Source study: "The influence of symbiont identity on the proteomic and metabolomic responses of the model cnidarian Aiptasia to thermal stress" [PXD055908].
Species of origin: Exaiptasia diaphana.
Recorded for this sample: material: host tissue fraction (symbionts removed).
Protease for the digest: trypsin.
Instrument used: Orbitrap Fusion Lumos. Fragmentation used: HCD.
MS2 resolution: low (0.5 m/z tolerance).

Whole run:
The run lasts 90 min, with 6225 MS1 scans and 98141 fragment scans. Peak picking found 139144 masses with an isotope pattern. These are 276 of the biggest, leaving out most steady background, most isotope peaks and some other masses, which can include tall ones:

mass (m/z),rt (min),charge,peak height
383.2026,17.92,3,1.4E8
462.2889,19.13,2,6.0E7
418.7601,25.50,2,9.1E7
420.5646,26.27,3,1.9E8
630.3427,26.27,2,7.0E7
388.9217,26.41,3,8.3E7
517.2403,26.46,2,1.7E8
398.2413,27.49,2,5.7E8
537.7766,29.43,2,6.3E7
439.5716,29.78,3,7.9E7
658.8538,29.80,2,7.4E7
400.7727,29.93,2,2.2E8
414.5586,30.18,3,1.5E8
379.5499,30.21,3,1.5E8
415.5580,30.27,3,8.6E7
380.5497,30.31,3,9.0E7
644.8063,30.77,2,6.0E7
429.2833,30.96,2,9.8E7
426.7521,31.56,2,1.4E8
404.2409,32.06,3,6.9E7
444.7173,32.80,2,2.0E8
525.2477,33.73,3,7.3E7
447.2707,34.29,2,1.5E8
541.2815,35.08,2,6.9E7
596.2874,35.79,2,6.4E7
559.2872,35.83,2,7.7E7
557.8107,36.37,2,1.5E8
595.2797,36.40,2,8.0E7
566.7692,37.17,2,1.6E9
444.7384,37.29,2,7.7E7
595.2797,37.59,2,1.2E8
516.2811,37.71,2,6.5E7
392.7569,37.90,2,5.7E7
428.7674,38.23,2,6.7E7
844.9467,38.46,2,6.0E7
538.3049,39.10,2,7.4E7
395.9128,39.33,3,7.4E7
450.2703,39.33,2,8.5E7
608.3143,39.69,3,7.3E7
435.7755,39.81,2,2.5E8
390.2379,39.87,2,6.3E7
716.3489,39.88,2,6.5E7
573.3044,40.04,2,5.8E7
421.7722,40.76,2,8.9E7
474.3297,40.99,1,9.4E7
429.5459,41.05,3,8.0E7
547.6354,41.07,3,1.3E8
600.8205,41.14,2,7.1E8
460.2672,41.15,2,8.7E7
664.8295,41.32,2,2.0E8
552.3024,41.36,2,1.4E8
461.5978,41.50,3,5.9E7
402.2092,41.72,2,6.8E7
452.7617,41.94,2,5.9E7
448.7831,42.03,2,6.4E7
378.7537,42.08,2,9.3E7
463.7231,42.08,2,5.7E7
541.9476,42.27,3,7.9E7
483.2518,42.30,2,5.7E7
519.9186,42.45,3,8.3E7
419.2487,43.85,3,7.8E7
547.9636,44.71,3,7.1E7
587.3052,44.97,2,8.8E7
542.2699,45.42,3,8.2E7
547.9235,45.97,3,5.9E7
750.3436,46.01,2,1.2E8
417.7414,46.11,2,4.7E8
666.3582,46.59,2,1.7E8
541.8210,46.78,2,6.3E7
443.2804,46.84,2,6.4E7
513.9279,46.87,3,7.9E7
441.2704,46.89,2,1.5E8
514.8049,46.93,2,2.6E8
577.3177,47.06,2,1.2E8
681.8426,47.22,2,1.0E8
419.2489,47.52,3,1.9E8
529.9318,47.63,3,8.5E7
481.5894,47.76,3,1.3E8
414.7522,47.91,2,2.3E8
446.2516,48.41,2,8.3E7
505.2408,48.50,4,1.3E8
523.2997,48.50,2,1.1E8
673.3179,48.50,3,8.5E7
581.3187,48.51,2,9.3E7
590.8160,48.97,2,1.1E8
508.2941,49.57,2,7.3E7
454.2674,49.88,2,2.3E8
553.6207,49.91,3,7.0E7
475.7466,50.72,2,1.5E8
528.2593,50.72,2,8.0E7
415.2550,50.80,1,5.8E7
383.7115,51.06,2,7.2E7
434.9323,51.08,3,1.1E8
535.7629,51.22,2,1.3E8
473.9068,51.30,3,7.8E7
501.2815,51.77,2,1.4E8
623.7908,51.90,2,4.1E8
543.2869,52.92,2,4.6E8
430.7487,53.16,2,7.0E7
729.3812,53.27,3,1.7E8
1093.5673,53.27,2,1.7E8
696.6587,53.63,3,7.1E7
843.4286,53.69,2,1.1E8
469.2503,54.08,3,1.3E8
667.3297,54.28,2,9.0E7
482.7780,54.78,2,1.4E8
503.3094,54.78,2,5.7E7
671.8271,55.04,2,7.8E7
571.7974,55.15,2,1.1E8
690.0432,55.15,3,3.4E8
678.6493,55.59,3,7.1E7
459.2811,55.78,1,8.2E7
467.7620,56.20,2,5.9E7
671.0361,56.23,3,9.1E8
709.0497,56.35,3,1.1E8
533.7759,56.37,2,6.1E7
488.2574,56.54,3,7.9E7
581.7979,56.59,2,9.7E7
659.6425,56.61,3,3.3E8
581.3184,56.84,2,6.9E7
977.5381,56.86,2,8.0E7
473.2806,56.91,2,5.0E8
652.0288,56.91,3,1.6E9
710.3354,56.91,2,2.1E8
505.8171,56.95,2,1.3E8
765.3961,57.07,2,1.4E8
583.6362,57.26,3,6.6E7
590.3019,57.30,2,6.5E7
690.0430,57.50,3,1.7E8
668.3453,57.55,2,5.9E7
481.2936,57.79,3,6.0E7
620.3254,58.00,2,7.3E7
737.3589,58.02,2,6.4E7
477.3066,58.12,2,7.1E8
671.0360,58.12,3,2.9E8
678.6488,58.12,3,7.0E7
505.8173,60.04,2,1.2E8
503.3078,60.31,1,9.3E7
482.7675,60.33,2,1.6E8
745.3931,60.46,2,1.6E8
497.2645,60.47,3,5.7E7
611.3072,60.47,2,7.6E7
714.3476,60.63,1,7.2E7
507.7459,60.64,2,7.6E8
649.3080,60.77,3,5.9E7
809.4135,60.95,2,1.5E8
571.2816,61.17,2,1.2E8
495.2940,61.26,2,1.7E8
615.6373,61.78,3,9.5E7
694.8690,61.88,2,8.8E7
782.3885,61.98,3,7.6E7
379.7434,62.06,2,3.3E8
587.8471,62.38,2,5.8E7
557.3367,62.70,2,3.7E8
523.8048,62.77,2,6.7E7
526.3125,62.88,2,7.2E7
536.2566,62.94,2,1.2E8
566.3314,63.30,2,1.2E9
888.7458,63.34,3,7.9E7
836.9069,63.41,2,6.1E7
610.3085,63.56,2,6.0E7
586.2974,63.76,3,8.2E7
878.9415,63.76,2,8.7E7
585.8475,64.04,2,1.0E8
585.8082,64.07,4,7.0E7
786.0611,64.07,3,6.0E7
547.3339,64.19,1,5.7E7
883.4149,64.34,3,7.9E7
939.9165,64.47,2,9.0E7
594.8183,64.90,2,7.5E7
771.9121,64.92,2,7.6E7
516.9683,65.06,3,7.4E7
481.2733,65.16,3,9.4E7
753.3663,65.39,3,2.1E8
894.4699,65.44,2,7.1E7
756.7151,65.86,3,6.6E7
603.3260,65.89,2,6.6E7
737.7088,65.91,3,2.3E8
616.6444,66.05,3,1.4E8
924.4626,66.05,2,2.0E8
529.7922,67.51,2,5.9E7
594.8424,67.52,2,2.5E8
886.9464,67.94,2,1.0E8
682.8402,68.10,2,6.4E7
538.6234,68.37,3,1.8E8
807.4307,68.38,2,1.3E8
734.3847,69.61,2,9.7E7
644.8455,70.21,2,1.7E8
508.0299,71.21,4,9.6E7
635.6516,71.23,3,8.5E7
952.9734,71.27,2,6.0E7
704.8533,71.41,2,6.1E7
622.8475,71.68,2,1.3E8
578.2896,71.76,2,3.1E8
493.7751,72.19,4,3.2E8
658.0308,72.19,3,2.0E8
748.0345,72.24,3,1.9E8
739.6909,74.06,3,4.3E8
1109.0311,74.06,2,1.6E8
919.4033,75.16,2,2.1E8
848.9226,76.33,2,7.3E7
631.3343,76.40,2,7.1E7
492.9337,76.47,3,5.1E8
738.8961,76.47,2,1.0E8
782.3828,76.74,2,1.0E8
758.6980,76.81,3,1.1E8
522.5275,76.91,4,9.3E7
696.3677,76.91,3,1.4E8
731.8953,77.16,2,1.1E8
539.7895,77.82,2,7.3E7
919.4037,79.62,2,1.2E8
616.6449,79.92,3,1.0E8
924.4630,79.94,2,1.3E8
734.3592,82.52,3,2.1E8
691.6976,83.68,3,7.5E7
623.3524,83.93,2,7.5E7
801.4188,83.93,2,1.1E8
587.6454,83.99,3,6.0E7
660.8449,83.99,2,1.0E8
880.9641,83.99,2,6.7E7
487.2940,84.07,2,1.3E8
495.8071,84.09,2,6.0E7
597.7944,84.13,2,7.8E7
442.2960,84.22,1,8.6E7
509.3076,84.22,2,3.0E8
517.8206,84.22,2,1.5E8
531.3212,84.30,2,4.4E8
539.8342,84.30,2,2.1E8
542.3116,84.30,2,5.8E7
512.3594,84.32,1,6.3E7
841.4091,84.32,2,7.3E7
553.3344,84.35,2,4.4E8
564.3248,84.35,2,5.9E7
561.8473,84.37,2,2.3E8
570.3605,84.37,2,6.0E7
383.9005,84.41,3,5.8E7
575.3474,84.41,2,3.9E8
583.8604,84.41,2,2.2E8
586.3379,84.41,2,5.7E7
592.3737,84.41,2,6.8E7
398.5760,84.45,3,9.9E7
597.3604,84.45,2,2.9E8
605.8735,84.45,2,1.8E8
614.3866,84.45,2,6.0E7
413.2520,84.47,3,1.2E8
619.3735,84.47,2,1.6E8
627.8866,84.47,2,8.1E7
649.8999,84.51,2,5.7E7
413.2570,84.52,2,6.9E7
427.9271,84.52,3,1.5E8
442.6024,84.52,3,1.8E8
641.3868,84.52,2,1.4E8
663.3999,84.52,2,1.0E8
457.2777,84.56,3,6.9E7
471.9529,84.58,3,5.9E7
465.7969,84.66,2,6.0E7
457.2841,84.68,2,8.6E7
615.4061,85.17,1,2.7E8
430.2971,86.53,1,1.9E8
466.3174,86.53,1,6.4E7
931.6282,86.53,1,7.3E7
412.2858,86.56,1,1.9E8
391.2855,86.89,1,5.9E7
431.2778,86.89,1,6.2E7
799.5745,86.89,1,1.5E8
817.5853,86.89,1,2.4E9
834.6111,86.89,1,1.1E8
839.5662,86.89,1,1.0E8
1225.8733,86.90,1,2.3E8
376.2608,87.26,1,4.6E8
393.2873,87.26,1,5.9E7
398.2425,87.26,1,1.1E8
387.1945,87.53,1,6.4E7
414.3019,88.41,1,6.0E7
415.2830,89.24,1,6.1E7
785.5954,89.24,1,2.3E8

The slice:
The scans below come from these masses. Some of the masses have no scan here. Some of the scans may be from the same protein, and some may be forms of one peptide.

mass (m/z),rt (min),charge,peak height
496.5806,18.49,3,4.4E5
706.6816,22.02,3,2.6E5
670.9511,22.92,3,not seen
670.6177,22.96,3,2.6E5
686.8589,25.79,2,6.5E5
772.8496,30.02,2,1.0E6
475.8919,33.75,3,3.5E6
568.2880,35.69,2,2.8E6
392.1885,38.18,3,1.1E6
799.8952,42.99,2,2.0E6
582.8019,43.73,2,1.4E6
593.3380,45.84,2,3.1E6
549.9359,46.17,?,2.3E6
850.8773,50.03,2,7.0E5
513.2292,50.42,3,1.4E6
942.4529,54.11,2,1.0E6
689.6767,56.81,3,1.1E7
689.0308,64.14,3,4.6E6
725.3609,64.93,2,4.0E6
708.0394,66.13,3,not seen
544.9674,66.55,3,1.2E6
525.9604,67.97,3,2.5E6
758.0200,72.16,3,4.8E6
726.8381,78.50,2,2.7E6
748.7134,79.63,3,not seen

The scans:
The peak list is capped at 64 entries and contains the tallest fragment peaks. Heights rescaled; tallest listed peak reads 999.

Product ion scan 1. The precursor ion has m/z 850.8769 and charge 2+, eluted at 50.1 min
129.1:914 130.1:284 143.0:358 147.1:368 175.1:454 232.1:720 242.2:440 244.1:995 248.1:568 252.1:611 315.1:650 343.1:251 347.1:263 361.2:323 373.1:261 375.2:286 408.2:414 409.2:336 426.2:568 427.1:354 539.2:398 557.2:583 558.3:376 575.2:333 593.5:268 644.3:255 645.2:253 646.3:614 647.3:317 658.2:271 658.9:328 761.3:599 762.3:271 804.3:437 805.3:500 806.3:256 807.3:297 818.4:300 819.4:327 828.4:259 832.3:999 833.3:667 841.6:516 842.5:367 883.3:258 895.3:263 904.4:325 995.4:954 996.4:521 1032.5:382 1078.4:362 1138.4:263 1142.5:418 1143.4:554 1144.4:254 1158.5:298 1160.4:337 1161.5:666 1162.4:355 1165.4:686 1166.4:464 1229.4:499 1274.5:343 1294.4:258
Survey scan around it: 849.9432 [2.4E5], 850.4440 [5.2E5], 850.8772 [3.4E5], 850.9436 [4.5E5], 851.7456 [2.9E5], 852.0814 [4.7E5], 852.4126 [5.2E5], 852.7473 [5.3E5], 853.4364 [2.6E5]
Suggested sequence: AGDVESM[Oxidation]YADASLAER (99%)
Annotation:
b2	129.1
y1	175.1
b3	244.1
b4	343.1
y3	375.2
y5	575.2
y6	646.3
y6 13C	647.3
y7	761.3
y7 13C	762.3
y8	832.3
y8 13C	833.3
prec-H2O++	841.6
y9	995.4
y9 13C	996.4
y10	1142.5
y11	1229.4

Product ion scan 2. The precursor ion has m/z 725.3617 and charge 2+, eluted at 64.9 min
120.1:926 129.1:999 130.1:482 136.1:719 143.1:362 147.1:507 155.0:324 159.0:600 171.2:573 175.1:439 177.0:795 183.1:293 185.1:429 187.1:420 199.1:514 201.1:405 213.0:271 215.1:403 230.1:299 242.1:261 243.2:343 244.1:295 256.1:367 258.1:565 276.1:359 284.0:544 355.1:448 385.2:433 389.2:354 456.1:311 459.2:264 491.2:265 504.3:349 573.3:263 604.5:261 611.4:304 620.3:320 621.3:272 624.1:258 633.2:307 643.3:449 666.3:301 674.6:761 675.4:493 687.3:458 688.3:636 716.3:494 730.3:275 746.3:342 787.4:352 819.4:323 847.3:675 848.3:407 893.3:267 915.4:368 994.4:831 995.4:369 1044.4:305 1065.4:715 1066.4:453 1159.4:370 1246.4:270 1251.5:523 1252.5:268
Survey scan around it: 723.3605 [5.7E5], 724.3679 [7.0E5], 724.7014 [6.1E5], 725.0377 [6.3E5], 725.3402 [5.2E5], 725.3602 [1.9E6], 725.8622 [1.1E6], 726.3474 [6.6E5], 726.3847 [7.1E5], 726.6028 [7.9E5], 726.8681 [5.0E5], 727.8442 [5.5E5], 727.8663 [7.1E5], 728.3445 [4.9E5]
Suggested sequence: TPGEAFTLEDIEK (99%)
Annotation:
immonium F	120.1
y1-H2O	129.1
y1	147.1
a2	171.2
b2	199.1
b3	256.1
y2	276.1
b4	385.2
y3	389.2
b5	456.1
y4	504.3
y5	633.2
y12++	674.6
prec-H2O++	716.3
y6	746.3
y7	847.3
y7 13C	848.3
y8	994.4
y8 13C	995.4
y9	1065.4
y9 13C	1066.4
y11	1251.5
y11 13C	1252.5

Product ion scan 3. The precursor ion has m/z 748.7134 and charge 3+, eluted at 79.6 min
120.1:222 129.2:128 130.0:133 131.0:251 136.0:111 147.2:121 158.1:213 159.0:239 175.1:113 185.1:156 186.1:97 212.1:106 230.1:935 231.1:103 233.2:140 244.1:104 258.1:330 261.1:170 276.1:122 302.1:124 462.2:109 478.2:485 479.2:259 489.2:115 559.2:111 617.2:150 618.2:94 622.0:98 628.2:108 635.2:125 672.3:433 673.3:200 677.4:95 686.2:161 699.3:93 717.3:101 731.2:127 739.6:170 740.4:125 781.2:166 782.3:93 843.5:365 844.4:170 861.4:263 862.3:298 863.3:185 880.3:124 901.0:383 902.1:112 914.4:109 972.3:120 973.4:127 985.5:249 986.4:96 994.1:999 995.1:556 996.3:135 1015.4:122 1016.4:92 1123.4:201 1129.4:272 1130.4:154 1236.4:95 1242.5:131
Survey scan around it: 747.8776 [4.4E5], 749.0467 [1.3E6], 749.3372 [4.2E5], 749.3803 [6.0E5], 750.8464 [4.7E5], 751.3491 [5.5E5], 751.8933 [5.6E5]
Suggested sequence: [Carbamidomethyl]-TVWDWEQLNTNKPIWTR (65%)
Annotation:
a1	131.0
y1-NH3	158.1
y1	175.1
a2	230.1
b2	258.1
y2	276.1
y3	462.2
b4	559.2
y10++	622.0
y5	672.3
y5 13C	673.3
y11++	686.2
y13++	843.5
y14++	901.0
y7	914.4
y15++	994.1
y8	1015.4
y8 13C	1016.4
y9	1129.4
y9 13C	1130.4
y10	1242.5

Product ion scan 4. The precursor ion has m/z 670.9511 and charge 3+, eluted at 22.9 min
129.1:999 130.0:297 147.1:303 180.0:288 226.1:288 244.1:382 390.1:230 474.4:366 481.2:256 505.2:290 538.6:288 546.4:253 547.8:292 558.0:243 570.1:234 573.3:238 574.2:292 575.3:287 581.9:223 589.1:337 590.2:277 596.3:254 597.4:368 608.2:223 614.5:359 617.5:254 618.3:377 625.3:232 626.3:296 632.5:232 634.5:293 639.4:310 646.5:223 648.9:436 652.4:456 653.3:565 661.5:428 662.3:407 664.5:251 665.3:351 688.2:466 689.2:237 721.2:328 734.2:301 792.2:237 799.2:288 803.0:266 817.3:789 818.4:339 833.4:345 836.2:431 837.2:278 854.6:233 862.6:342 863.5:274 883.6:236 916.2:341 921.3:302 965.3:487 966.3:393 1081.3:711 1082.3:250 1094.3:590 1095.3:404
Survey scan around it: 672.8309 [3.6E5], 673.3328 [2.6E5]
Suggested sequence: DKDDDVEVEEDSEDKDK at M+1 (99%)
Annotation:
y1-H2O	129.1
y1	147.1
b3++	180.0
b2-H2O	226.1
b2	244.1
y3	390.1
y4	505.2
y9++	547.8
b5	589.1
y10++	597.4
y16+++	632.5
y11++	661.5
prec-H2O+++	664.5
b6	688.2
b6 13C	689.2
y6	721.2
b7-H2O	799.2
b7	817.3
b7 13C	818.4
y7	836.2
y7 13C	837.2
y15++	883.6
b8	916.2
y8	965.3
y9	1094.3
y9 13C	1095.3

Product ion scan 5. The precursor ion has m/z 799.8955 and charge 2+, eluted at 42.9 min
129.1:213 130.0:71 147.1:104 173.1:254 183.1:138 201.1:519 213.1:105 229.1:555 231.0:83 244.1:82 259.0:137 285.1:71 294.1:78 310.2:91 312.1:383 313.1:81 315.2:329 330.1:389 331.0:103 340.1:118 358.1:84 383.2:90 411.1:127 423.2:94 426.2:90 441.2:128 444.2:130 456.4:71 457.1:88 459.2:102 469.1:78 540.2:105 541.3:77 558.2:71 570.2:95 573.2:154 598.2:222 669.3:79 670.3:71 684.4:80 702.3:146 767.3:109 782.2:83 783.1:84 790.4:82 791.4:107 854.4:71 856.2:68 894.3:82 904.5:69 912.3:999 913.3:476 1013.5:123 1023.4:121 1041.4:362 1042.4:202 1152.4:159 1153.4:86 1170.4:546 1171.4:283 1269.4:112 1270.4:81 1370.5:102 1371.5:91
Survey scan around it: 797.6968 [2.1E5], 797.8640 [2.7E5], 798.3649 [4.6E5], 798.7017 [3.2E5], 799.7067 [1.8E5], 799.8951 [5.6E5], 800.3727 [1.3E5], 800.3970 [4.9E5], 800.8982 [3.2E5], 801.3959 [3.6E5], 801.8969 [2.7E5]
Suggested sequence: VETVEEPIEEEPAK (99%)
Annotation:
y1-H2O	129.1
y1	147.1
a2	201.1
b2	229.1
b3-H2O	312.1
y3	315.2
b3	330.1
b4-H2O	411.1
y4-H2O	426.2
y4	444.2
y8++	457.1
b5-H2O	540.2
b5	558.2
y5	573.2
b6-H2O	669.3
y6	702.3
y8	912.3
y8 13C	913.3
y9-H2O	1023.4
y9	1041.4
y9 13C	1042.4
y10	1170.4
y10 13C	1171.4
y11	1269.4
y11 13C	1270.4
y12	1370.5
y12 13C	1371.5

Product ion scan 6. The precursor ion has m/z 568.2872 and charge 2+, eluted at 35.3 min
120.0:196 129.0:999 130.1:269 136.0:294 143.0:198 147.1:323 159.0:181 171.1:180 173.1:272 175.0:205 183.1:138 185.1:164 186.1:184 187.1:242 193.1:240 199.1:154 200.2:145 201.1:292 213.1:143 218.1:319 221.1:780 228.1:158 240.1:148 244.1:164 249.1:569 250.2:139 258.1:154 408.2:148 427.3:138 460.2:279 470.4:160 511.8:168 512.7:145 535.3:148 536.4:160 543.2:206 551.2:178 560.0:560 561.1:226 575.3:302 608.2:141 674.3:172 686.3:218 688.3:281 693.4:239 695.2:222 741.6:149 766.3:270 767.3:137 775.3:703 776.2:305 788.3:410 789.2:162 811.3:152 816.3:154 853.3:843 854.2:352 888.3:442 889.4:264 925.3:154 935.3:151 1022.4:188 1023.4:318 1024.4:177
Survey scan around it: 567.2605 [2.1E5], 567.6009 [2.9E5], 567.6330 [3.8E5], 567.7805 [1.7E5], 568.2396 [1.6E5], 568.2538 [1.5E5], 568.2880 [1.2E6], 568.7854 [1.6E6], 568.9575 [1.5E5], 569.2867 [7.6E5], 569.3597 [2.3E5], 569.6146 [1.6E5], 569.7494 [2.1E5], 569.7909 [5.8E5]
Suggested sequence: LSM[Oxidation]NVDLEAK (99%)
Annotation:
y1-H2O	129.0
y1	147.1
a2	173.1
b2-H2O	183.1
b2	201.1
y2	218.1
y4	460.2
y9++	511.8
b5-H2O	543.2
y5	575.3
y6	674.3
y7	788.3
y7 13C	789.2
y8	935.3
y9	1022.4

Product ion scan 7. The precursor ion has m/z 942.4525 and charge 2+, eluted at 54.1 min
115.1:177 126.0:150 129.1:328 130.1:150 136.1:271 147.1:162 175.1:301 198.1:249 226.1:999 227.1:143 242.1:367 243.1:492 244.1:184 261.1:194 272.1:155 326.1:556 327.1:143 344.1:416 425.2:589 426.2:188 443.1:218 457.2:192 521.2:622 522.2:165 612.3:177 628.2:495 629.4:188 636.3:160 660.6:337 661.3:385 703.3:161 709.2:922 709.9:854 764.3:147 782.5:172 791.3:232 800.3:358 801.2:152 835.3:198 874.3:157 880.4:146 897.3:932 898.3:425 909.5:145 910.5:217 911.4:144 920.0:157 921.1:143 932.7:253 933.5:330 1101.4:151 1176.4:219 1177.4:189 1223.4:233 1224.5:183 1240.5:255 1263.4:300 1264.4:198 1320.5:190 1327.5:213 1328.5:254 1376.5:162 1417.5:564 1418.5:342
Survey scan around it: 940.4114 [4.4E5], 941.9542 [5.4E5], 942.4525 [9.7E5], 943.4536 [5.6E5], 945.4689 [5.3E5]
Suggested sequence: [Acetyl]-AQPQPPPYQAQDPYNK (99%)
Annotation:
y1-H2O	129.1
immonium Y	136.1
y1	147.1
b2	242.1
y2-H2O	243.1
y2	261.1
y4	521.2
y4 13C	522.2
y10++	612.3
y5	636.3
y11++	660.6
b6	661.3
y12++	709.2
y6	764.3
y7	835.3
prec-H2O++	933.5
y10	1223.4
y10 13C	1224.5
y11	1320.5
y12	1417.5
y12 13C	1418.5

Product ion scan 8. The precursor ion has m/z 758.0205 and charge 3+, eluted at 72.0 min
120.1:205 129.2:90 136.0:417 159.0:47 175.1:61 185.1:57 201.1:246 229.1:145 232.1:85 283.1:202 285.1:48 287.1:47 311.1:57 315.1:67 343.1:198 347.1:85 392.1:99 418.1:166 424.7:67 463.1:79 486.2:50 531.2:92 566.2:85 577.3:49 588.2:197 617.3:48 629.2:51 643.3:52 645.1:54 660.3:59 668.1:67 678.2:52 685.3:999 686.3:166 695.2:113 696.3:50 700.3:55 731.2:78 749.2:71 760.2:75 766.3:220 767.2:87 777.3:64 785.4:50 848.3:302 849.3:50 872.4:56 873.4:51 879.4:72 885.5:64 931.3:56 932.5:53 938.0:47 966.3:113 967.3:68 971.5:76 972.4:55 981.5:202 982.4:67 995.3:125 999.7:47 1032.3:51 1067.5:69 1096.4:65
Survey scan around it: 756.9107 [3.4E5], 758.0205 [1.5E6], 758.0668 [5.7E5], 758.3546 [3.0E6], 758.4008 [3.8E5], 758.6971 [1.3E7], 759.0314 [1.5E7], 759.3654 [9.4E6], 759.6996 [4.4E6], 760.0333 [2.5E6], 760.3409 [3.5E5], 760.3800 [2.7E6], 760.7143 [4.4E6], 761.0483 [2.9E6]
Suggested sequence: FYSSNSEKDFTSLAEYVER (99%)
Annotation:
immonium F	120.1
immonium Y	136.0
y1	175.1
a2	283.1
y2-NH3	287.1
b2	311.1
y4	566.2
b6-H2O	668.1
y5-NH3	678.2
y5	695.2
y5 13C	696.3
y6-NH3	749.2
y6	766.3
y6 13C	767.2
y7	879.4
y16++	938.0
y8	966.3
y8 13C	967.3
y17++	981.5
y9	1067.5

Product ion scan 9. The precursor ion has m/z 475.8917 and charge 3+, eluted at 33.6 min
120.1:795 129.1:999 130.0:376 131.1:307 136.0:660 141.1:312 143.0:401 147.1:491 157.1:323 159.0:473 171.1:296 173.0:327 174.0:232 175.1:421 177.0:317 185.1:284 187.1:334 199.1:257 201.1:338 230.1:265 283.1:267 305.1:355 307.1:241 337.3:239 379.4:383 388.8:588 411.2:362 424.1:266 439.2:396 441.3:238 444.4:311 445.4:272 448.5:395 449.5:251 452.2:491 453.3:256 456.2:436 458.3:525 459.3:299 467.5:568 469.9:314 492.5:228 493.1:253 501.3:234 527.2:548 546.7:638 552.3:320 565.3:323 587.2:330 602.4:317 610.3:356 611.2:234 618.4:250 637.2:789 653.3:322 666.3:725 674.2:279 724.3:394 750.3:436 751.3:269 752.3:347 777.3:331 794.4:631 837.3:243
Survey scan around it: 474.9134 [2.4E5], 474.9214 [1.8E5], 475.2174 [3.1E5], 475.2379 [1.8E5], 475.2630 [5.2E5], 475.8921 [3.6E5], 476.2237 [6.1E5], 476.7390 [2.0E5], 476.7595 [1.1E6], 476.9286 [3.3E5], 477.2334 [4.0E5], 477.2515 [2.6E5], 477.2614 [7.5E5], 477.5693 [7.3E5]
Suggested sequence: QEAIYFM[Oxidation]AGHSR (98%)
Annotation:
immonium F	120.1
immonium Y	136.0
y1-H2O	157.1
y1	175.1
a2	230.1
y7++	411.2
b4-H2O	424.1
b7-H2O++	441.3
y4	456.2
prec-H2O+++	469.9
y8++	493.1
y5	527.2
y6	674.2
b6	752.3

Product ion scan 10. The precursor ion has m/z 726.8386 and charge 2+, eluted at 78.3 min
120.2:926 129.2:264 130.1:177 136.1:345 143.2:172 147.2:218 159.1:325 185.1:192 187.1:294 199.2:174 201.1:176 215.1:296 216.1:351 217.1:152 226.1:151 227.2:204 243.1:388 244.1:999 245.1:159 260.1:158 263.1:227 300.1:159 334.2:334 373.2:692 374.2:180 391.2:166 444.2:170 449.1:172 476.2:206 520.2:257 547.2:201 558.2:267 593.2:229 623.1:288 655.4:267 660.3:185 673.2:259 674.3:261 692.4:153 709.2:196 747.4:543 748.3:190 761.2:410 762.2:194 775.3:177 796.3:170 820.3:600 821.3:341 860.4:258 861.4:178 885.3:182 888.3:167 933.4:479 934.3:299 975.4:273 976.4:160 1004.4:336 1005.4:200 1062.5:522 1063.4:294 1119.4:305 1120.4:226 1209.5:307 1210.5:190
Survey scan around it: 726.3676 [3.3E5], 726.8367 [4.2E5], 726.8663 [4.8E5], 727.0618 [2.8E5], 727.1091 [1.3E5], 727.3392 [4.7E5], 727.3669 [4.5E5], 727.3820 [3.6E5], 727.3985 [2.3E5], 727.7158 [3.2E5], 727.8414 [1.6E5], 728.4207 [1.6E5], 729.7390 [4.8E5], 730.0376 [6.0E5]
Suggested sequence: DAFDALFDNAPEK (95%)
Annotation:
immonium F	120.2
y1-H2O	129.2
y1	147.2
a2	159.1
b2	187.1
b3	334.2
y3	373.2
y3 13C	374.2
y4	444.2
b4	449.1
b5	520.2
y5	558.2
y6	673.2
y7	820.3
y7 13C	821.3
y8	933.4
y8 13C	934.3
y9	1004.4
y9 13C	1005.4
b10-H2O	1062.5
b10-H2O 13C	1063.4
y10	1119.4
y10 13C	1120.4

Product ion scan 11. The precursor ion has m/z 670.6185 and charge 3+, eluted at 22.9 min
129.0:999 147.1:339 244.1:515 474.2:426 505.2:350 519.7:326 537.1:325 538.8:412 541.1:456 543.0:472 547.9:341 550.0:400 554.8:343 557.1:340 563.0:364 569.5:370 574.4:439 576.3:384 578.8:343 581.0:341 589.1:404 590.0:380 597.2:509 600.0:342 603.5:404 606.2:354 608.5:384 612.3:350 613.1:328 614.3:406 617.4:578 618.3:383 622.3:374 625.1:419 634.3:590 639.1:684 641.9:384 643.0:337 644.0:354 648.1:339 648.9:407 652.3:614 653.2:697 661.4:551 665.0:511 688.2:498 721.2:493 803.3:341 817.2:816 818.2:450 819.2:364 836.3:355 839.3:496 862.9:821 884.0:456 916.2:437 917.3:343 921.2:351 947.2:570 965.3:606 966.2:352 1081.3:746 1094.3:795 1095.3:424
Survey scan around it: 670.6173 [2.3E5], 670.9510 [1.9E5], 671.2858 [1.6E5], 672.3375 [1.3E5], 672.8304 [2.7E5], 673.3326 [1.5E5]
Suggested sequence: DKDDDVEVEEDSEDKDK (99%)
Annotation:
y1-H2O	129.0
y1	147.1
b2	244.1
b4	474.2
y4	505.2
y9++	547.9
b5	589.1
y10++	597.2
y5	634.3
b6	688.2
y6	721.2
b7	817.2
b7 13C	818.2
y7	836.3
y15++	884.0
y8	965.3
y8 13C	966.2
y9	1094.3
y9 13C	1095.3

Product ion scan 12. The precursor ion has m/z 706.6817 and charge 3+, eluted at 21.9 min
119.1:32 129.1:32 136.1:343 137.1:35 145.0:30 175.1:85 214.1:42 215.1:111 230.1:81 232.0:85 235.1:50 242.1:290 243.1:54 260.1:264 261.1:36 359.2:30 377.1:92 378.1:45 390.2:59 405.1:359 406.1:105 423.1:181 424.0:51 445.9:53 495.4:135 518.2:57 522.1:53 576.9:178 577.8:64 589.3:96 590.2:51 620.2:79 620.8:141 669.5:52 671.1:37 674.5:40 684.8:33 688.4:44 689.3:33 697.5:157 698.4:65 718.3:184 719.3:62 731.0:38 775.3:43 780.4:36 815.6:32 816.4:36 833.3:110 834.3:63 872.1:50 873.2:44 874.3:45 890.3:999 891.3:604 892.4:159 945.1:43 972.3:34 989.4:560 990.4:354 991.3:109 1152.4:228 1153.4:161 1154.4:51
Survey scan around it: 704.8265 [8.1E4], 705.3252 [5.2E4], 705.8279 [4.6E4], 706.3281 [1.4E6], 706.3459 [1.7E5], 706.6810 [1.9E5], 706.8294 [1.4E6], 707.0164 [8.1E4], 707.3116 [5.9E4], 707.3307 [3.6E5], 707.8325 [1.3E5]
Suggested sequence: TQEQAVNQDTQVSEQQKR at M+1 (75%)
Annotation:
y1	175.1
b2	230.1
b3	359.2
y5	688.4
y12++	731.0
y6	775.3
y7	874.3

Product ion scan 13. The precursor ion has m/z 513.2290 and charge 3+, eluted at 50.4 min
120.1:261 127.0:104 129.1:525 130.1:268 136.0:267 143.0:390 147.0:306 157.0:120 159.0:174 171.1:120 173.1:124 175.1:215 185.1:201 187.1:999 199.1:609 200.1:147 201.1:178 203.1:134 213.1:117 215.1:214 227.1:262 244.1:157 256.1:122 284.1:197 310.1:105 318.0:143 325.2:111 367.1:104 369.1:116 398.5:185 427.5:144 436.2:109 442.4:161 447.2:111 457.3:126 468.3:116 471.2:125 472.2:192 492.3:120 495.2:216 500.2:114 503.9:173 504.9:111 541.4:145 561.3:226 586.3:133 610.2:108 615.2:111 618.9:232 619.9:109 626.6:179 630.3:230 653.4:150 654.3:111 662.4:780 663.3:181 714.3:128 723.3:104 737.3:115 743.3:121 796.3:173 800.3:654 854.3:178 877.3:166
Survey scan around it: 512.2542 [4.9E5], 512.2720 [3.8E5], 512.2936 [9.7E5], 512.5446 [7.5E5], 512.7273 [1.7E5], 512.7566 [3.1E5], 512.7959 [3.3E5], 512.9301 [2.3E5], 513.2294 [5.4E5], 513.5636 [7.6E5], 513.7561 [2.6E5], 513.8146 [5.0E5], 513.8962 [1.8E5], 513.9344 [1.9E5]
Suggested sequence: DVSDDEYKEFYK (99%)
Annotation:
immonium F	120.1
y1-H2O	129.1
immonium Y	136.0
y1	147.0
a2	187.1
b2	215.1
b3-H2O	284.1
y2	310.1
y3	457.3
y7++	503.9
b9++	541.4
y8++	561.3
y4	586.3
y9++	618.9
y10++	662.4
y5	714.3
y6	877.3

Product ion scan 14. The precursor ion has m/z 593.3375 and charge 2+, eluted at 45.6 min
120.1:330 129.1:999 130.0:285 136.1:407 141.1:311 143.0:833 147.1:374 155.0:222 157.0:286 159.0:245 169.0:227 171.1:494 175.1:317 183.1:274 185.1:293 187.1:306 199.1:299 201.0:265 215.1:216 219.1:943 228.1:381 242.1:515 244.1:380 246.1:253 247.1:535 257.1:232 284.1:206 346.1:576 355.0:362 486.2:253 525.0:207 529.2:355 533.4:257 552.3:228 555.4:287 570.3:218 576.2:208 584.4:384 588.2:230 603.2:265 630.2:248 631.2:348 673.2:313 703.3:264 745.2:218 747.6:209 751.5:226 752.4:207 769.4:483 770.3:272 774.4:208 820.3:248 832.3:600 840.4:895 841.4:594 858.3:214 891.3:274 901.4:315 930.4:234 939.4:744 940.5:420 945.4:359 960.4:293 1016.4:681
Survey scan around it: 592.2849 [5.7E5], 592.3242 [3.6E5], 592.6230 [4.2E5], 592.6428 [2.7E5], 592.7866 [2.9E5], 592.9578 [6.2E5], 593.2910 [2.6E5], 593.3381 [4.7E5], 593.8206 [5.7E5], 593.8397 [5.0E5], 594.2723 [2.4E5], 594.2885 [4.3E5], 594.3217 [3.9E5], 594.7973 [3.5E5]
Suggested sequence: M[Oxidation]VVAGLLNQPK (99%)
Annotation:
a1	120.1
y1-H2O	129.1
y1	147.1
a2	219.1
y2	244.1
b2	247.1
b3	346.1
y4	486.2
prec-H2O++	584.4
y7	769.4
y7 13C	770.3
y8	840.4
y8 13C	841.4
y9	939.4
y9 13C	940.5

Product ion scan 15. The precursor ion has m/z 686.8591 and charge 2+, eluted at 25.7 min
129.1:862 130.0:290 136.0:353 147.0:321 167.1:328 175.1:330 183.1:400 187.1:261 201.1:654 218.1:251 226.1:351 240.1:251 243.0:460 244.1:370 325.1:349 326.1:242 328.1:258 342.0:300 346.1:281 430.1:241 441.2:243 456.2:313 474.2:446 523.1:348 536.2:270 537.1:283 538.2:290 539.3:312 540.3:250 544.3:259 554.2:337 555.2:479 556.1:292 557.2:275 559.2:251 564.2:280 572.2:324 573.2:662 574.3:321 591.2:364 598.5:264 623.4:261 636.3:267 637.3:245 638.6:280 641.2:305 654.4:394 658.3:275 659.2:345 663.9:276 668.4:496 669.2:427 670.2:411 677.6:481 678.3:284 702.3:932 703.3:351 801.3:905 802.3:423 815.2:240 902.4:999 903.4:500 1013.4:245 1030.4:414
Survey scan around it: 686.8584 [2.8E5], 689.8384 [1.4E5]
Suggested sequence: EVNQTVEVQQAK (98%)
Annotation:
y1	147.0
a2	201.1
y2	218.1
y3-H2O	328.1
y3	346.1
y4-H2O	456.2
y4	474.2
b5-H2O	554.2
y5-H2O or b5-NH3	555.2
b5	572.2
y5	573.2
y5 13C	574.3
prec-H2O++	677.6
y6	702.3
y6 13C	703.3
y7	801.3
y7 13C	802.3
y8	902.4
y8 13C	903.4
y9-NH3	1013.4
y9	1030.4

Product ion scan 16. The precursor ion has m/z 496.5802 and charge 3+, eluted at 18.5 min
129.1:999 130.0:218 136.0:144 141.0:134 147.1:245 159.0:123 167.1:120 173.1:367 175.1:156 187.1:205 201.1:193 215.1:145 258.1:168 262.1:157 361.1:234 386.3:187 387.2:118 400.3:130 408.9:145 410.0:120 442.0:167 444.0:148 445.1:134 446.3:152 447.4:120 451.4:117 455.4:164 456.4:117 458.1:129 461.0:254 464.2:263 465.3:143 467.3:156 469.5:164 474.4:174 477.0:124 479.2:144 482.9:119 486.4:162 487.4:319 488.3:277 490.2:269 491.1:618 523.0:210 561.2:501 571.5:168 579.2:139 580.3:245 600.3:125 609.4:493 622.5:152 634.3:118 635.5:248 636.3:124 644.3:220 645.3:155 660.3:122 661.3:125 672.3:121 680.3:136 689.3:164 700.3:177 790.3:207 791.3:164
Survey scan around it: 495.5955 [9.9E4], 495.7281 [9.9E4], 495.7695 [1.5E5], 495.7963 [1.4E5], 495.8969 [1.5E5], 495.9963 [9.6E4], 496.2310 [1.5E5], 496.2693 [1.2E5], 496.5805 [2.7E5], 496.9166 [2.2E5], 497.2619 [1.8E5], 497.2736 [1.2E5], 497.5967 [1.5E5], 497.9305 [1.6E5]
Suggested sequence: [Carbamidomethyl]-AEKHEFQAEVSR (45%); else AEKH[Carbamidomethyl]EFQAEVSR (35%); else AEKHE[Carbamidomethyl]FQAEVSR (5%)
Annotation (top candidate):
b1	129.1
y1	175.1
b2	258.1
y2	262.1
y3	361.1
b6++	400.3
b7++	464.2
y4	490.2
y5	561.2
y11++	680.3
y6	689.3

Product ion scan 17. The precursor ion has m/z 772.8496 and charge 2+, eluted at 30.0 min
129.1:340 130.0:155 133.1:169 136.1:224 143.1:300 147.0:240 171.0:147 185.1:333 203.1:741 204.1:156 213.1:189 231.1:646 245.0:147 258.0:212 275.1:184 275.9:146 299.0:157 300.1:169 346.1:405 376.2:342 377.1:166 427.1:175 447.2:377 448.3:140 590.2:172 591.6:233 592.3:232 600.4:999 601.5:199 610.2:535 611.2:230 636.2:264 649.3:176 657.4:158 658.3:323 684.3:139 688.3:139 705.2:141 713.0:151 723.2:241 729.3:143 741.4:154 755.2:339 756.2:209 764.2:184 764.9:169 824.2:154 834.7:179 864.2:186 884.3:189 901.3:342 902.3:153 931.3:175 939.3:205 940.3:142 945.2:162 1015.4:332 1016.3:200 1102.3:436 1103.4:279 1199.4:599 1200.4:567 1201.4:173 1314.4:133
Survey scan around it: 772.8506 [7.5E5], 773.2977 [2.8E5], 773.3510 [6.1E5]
Suggested sequence: TEDPSNQYYATQK (99%)
Annotation:
y1-H2O	129.1
immonium Y	136.1
y1	147.0
a2	203.1
b2-H2O	213.1
b2	231.1
y2-NH3	258.0
y2	275.1
b3	346.1
y3	376.2
y4	447.2
y4 13C	448.3
y5-H2O	592.3
y10++	600.4
y5	610.2
y5 13C	611.2
b7-NH3	755.2
b7-NH3 13C	756.2
y7-NH3	884.3
y7	901.3
y7 13C	902.3
y8	1015.4
y8 13C	1016.3
y9	1102.3
y9 13C	1103.4
y10	1199.4
y10 13C	1200.4
y11	1314.4

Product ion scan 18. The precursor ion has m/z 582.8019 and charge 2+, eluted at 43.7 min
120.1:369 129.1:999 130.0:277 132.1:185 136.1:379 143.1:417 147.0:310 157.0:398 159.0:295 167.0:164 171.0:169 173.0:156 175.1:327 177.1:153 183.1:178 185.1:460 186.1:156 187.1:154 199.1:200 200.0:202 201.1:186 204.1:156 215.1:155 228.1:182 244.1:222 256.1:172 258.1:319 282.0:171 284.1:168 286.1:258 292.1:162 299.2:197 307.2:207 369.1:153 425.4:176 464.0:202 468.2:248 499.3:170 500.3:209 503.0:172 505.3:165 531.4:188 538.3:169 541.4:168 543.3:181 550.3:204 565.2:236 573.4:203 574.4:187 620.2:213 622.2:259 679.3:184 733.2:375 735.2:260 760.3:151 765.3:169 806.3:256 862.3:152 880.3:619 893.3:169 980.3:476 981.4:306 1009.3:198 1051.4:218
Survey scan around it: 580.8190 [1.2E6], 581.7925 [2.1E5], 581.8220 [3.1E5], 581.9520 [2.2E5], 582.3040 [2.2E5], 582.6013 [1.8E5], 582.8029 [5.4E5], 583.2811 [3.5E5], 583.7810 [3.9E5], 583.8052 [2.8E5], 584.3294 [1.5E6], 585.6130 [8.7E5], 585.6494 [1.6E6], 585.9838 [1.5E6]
Suggested sequence: IASSALSDIC[Carbamidomethyl]K (99%)
Annotation:
y1-H2O	129.1
y1	147.0
a2	157.0
b2-H2O	167.0
b2	185.1
a3	244.1
y2	307.2
b6	543.3
y5	622.2
y6	735.2
y7	806.3
y8	893.3
y9	980.3
y9 13C	981.4
y10	1051.4

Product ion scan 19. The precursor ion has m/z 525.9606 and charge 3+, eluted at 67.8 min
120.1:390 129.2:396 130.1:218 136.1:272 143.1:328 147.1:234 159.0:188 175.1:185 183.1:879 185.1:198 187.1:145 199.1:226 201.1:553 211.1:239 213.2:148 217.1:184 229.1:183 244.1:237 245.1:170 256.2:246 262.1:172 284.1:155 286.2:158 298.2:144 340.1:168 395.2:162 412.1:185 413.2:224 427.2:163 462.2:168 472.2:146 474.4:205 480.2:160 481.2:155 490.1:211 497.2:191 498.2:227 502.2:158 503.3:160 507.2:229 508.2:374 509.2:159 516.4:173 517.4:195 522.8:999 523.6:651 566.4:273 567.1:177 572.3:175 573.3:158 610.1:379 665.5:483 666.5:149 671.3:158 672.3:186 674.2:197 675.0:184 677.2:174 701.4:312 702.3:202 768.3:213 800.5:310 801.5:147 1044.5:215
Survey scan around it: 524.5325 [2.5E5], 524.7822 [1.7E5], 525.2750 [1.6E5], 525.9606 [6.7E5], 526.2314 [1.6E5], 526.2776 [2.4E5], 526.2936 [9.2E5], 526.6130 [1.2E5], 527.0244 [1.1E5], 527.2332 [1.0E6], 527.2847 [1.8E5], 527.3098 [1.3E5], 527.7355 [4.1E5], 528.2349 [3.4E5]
Suggested sequence: EVESSPFVEALLKK (99%)
Annotation:
immonium F	120.1
y1-H2O	129.2
y1	147.1
a2	201.1
b2-H2O	211.1
b2	229.1
b3-H2O	340.1
b4-H2O	427.2
y8++	474.4
y9++	522.8
y10++	566.4
y5	572.3
y11++	610.1
y12-H2O++	665.5
y12++	674.2
y6	701.4
y7	800.5
y7 13C	801.5
y9	1044.5

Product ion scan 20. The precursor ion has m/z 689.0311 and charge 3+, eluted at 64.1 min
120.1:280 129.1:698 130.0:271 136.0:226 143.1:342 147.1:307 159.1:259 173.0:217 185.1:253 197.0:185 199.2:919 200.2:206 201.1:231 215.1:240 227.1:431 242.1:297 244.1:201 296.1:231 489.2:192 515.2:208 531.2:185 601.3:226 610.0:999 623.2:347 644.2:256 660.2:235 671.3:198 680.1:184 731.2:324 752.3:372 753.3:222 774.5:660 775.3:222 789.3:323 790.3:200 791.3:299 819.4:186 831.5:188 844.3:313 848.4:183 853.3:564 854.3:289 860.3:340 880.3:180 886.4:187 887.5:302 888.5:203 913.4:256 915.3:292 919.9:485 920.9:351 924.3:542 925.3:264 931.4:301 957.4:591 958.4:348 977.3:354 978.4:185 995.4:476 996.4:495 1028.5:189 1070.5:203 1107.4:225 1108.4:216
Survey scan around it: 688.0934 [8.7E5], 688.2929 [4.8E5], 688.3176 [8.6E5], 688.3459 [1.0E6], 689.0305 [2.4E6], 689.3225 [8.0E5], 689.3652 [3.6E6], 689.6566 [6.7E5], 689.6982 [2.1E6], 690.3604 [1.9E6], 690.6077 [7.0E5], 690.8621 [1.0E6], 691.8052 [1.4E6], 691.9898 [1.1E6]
Suggested sequence: LLSLTDKDALAATEEM[Oxidation]SIK (99%)
Annotation:
y1-H2O	129.1
y1	147.1
a2	199.2
b2	227.1
y2-H2O	242.1
b3-H2O	296.1
y9-H2O++	489.2
y5	623.2
y6	752.3
y7	853.3
y7 13C	854.3
b16++	860.3
b8	886.4
y17++	919.9
y8	924.3
y8 13C	925.3
b9	957.4
b9 13C	958.4
y9	995.4
b10	1070.5

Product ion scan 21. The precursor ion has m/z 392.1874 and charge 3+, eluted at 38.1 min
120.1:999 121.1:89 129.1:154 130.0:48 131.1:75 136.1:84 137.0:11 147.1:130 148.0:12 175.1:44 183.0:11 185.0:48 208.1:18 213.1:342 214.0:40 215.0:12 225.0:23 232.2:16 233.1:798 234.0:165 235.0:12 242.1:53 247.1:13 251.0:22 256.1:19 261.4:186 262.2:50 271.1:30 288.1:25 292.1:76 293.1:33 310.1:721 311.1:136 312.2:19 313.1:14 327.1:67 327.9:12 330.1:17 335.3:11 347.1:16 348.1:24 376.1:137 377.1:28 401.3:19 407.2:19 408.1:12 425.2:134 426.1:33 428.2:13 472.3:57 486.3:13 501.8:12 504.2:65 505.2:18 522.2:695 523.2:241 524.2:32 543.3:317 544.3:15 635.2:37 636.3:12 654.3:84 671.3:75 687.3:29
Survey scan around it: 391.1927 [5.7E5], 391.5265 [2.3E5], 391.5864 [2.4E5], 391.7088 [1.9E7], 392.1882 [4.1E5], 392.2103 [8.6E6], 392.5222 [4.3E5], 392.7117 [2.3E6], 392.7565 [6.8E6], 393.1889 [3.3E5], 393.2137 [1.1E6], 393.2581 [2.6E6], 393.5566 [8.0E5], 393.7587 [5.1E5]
Suggested sequence: SYIASMPDYK (95%)
Annotation:
y1-H2O	129.1
immonium Y	136.1
y1	147.1
y3++	213.1
b2-H2O	233.1
b2	251.0
b5++ or y4++	261.4
y2-H2O	292.1
y2	310.1
b7++	376.1
y3	425.2
y3 13C	426.1
y4 or b5	522.2

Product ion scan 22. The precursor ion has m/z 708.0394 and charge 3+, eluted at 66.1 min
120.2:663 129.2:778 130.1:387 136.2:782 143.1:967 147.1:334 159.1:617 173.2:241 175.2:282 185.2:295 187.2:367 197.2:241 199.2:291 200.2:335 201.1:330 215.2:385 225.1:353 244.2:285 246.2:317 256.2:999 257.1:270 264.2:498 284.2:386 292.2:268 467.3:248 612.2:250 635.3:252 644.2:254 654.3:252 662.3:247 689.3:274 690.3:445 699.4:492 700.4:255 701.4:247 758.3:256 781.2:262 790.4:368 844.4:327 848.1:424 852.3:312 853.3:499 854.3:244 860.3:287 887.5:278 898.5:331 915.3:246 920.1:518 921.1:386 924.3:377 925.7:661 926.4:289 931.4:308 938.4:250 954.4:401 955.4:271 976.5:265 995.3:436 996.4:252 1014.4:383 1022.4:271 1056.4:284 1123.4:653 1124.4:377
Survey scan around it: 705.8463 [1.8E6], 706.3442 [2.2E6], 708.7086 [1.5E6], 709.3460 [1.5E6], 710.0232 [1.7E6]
Compared with scan 20, the neutral mass is about 57.02 Da heavier. Recurring here: scan 20's y1, y7, y8, y9 and y17++. Shifted by that mass: that scan's b2 to 284.2, b9 to 1014.4.
Suggested sequence: [Carbamidomethyl]-LLSLTDKDALAATEEM[Oxidation]SIK (80%)
Annotation:
y1	147.1
a2	256.2
b2	284.2
b12++	635.3
y7	853.3
y7 13C	854.3
y17++	920.1
y8	924.3
y18++	976.5
y9	995.3
y9 13C	996.4
b9	1014.4

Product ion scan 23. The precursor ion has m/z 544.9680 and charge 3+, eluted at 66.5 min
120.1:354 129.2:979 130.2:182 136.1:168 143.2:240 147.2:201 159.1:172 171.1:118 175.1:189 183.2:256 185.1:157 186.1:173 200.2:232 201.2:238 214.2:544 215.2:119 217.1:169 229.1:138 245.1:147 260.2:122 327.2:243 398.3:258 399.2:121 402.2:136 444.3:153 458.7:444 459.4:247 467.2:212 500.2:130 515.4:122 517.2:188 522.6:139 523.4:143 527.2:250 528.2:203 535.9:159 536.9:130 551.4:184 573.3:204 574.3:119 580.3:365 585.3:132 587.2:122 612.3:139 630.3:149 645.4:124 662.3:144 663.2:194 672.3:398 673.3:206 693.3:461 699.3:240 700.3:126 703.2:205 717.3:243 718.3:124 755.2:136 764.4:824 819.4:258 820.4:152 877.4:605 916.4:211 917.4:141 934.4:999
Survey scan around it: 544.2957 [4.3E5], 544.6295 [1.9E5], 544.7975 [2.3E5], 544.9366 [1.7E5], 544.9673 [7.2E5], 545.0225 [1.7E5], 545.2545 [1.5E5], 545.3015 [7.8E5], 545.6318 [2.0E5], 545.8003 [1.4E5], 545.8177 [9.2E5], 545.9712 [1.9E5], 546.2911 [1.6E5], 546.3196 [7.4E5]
Suggested sequence: [Carbamidomethyl]-KEVESSPFVEALLK (35%); else KE[Carbamidomethyl]VESSPFVEALLK (15%); else KEVE[Carbamidomethyl]SSPFVEALLK (10%); else K[Carbamidomethyl]EVESSPFVEALLK (5%)
Annotation (top candidate):
immonium F	120.1
y1	147.2
b1	186.1
y2	260.2
y4	444.3
y8++	458.7
y5	573.3
b5-H2O	612.3
b5	630.3
y6	672.3
y6 13C	673.3
b6-H2O	699.3
b6-H2O 13C	700.3
b6	717.3
b6 13C	718.3
y7	819.4
y7 13C	820.4
y8	916.4
y8 13C	917.4

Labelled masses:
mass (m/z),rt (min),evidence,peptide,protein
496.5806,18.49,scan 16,[Carbamidomethyl]-AEKHEFQAEVSR (site uncertain),Histidine kinase/HSP90-like ATPase domain-containing protein (A0A913XNS9)
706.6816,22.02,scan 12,TQEQAVNQDTQVSEQQKR at M+1 (uncertain),"2-hydroxyacyl-CoA lyase 2 (A0A913YLA1), if the peptide is right"
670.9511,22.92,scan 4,DKDDDVEVEEDSEDKDK at M+1,Histidine kinase/HSP90-like ATPase domain-containing protein (A0A913XNS9)
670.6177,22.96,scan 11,DKDDDVEVEEDSEDKDK,Histidine kinase/HSP90-like ATPase domain-containing protein (A0A913XNS9)
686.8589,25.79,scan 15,EVNQTVEVQQAK,Calponin-homology (CH) domain-containing protein (A0A913WQX3)
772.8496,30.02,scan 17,TEDPSNQYYATQK,Histidine kinase/HSP90-like ATPase domain-containing protein (A0A913XNS9)
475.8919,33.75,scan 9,QEAIYFM[Oxidation]AGHSR,Histidine kinase/HSP90-like ATPase domain-containing protein (A0A913XNS9)
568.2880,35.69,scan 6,LSM[Oxidation]NVDLEAK,Histidine kinase/HSP90-like ATPase domain-containing protein (A0A913XNS9)
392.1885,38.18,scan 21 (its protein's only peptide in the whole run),SYIASMPDYK,mitogen-activated protein kinase (A0A913YGN8) (rests on one peptide)
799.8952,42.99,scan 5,VETVEEPIEEEPAK,Histidine kinase/HSP90-like ATPase domain-containing protein (A0A913XNS9)
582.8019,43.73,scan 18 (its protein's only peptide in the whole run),IASSALSDIC[Carbamidomethyl]K,Sperm-associated antigen 6 (A0A913XEV6) (rests on one peptide)
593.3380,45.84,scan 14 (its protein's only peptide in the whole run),M[Oxidation]VVAGLLNQPK,H15 domain-containing protein (A0A913Y1C2) (rests on one peptide)
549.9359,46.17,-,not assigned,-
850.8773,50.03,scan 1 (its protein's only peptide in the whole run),AGDVESM[Oxidation]YADASLAER,UDP-glucose 4-epimerase (A0A913YL83) (rests on one peptide)
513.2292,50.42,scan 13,DVSDDEYKEFYK,Histidine kinase/HSP90-like ATPase domain-containing protein (A0A913XNS9)
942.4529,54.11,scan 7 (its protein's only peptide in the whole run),[Acetyl]-AQPQPPPYQAQDPYNK,LITAF domain-containing protein (A0A913WXT8) (rests on one peptide)
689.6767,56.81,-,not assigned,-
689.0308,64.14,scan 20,LLSLTDKDALAATEEM[Oxidation]SIK,Histidine kinase/HSP90-like ATPase domain-containing protein (A0A913XNS9)
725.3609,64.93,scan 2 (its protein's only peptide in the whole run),TPGEAFTLEDIEK,Alanine--glyoxylate aminotransferase (A0A913XVM8) (rests on one peptide)
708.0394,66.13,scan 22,[Carbamidomethyl]-LLSLTDKDALAATEEM[Oxidation]SIK (uncertain),"Histidine kinase/HSP90-like ATPase domain-containing protein (A0A913XNS9), if the peptide is right"
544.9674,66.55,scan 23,[Carbamidomethyl]-KEVESSPFVEALLK (only a guess),"Histidine kinase/HSP90-like ATPase domain-containing protein (A0A913XNS9), if the peptide is right"
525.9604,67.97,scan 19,EVESSPFVEALLKK,Histidine kinase/HSP90-like ATPase domain-containing protein (A0A913XNS9)
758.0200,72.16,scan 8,FYSSNSEKDFTSLAEYVER,Histidine kinase/HSP90-like ATPase domain-containing protein (A0A913XNS9)
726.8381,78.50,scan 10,DAFDALFDNAPEK,Calponin-homology (CH) domain-containing protein (A0A913WQX3)
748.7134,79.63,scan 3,[Carbamidomethyl]-TVWDWEQLNTNKPIWTR (uncertain),"Histidine kinase/HSP90-like ATPase domain-containing protein (A0A913XNS9), if the peptide is right"

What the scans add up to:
- Scans 4, 5, 6, 8, 9, 11, 13, 16, 17, 19 and 20: 10 peptides of Histidine kinase/HSP90-like ATPase domain-containing protein (A0A913XNS9). These scans cover residues 81-92, 125-143, 293-306, 349-365, 394-405, 556-574, 579-590, 592-605, 715-727 and 790-799 of its 872 residues. Scans 3, 22 and 23 may belong here too.
- Scans 10 and 15: 2 peptides of Calponin-homology (CH) domain-containing protein (A0A913WQX3). These scans cover residues 148-159 and 252-264 of its 375 residues.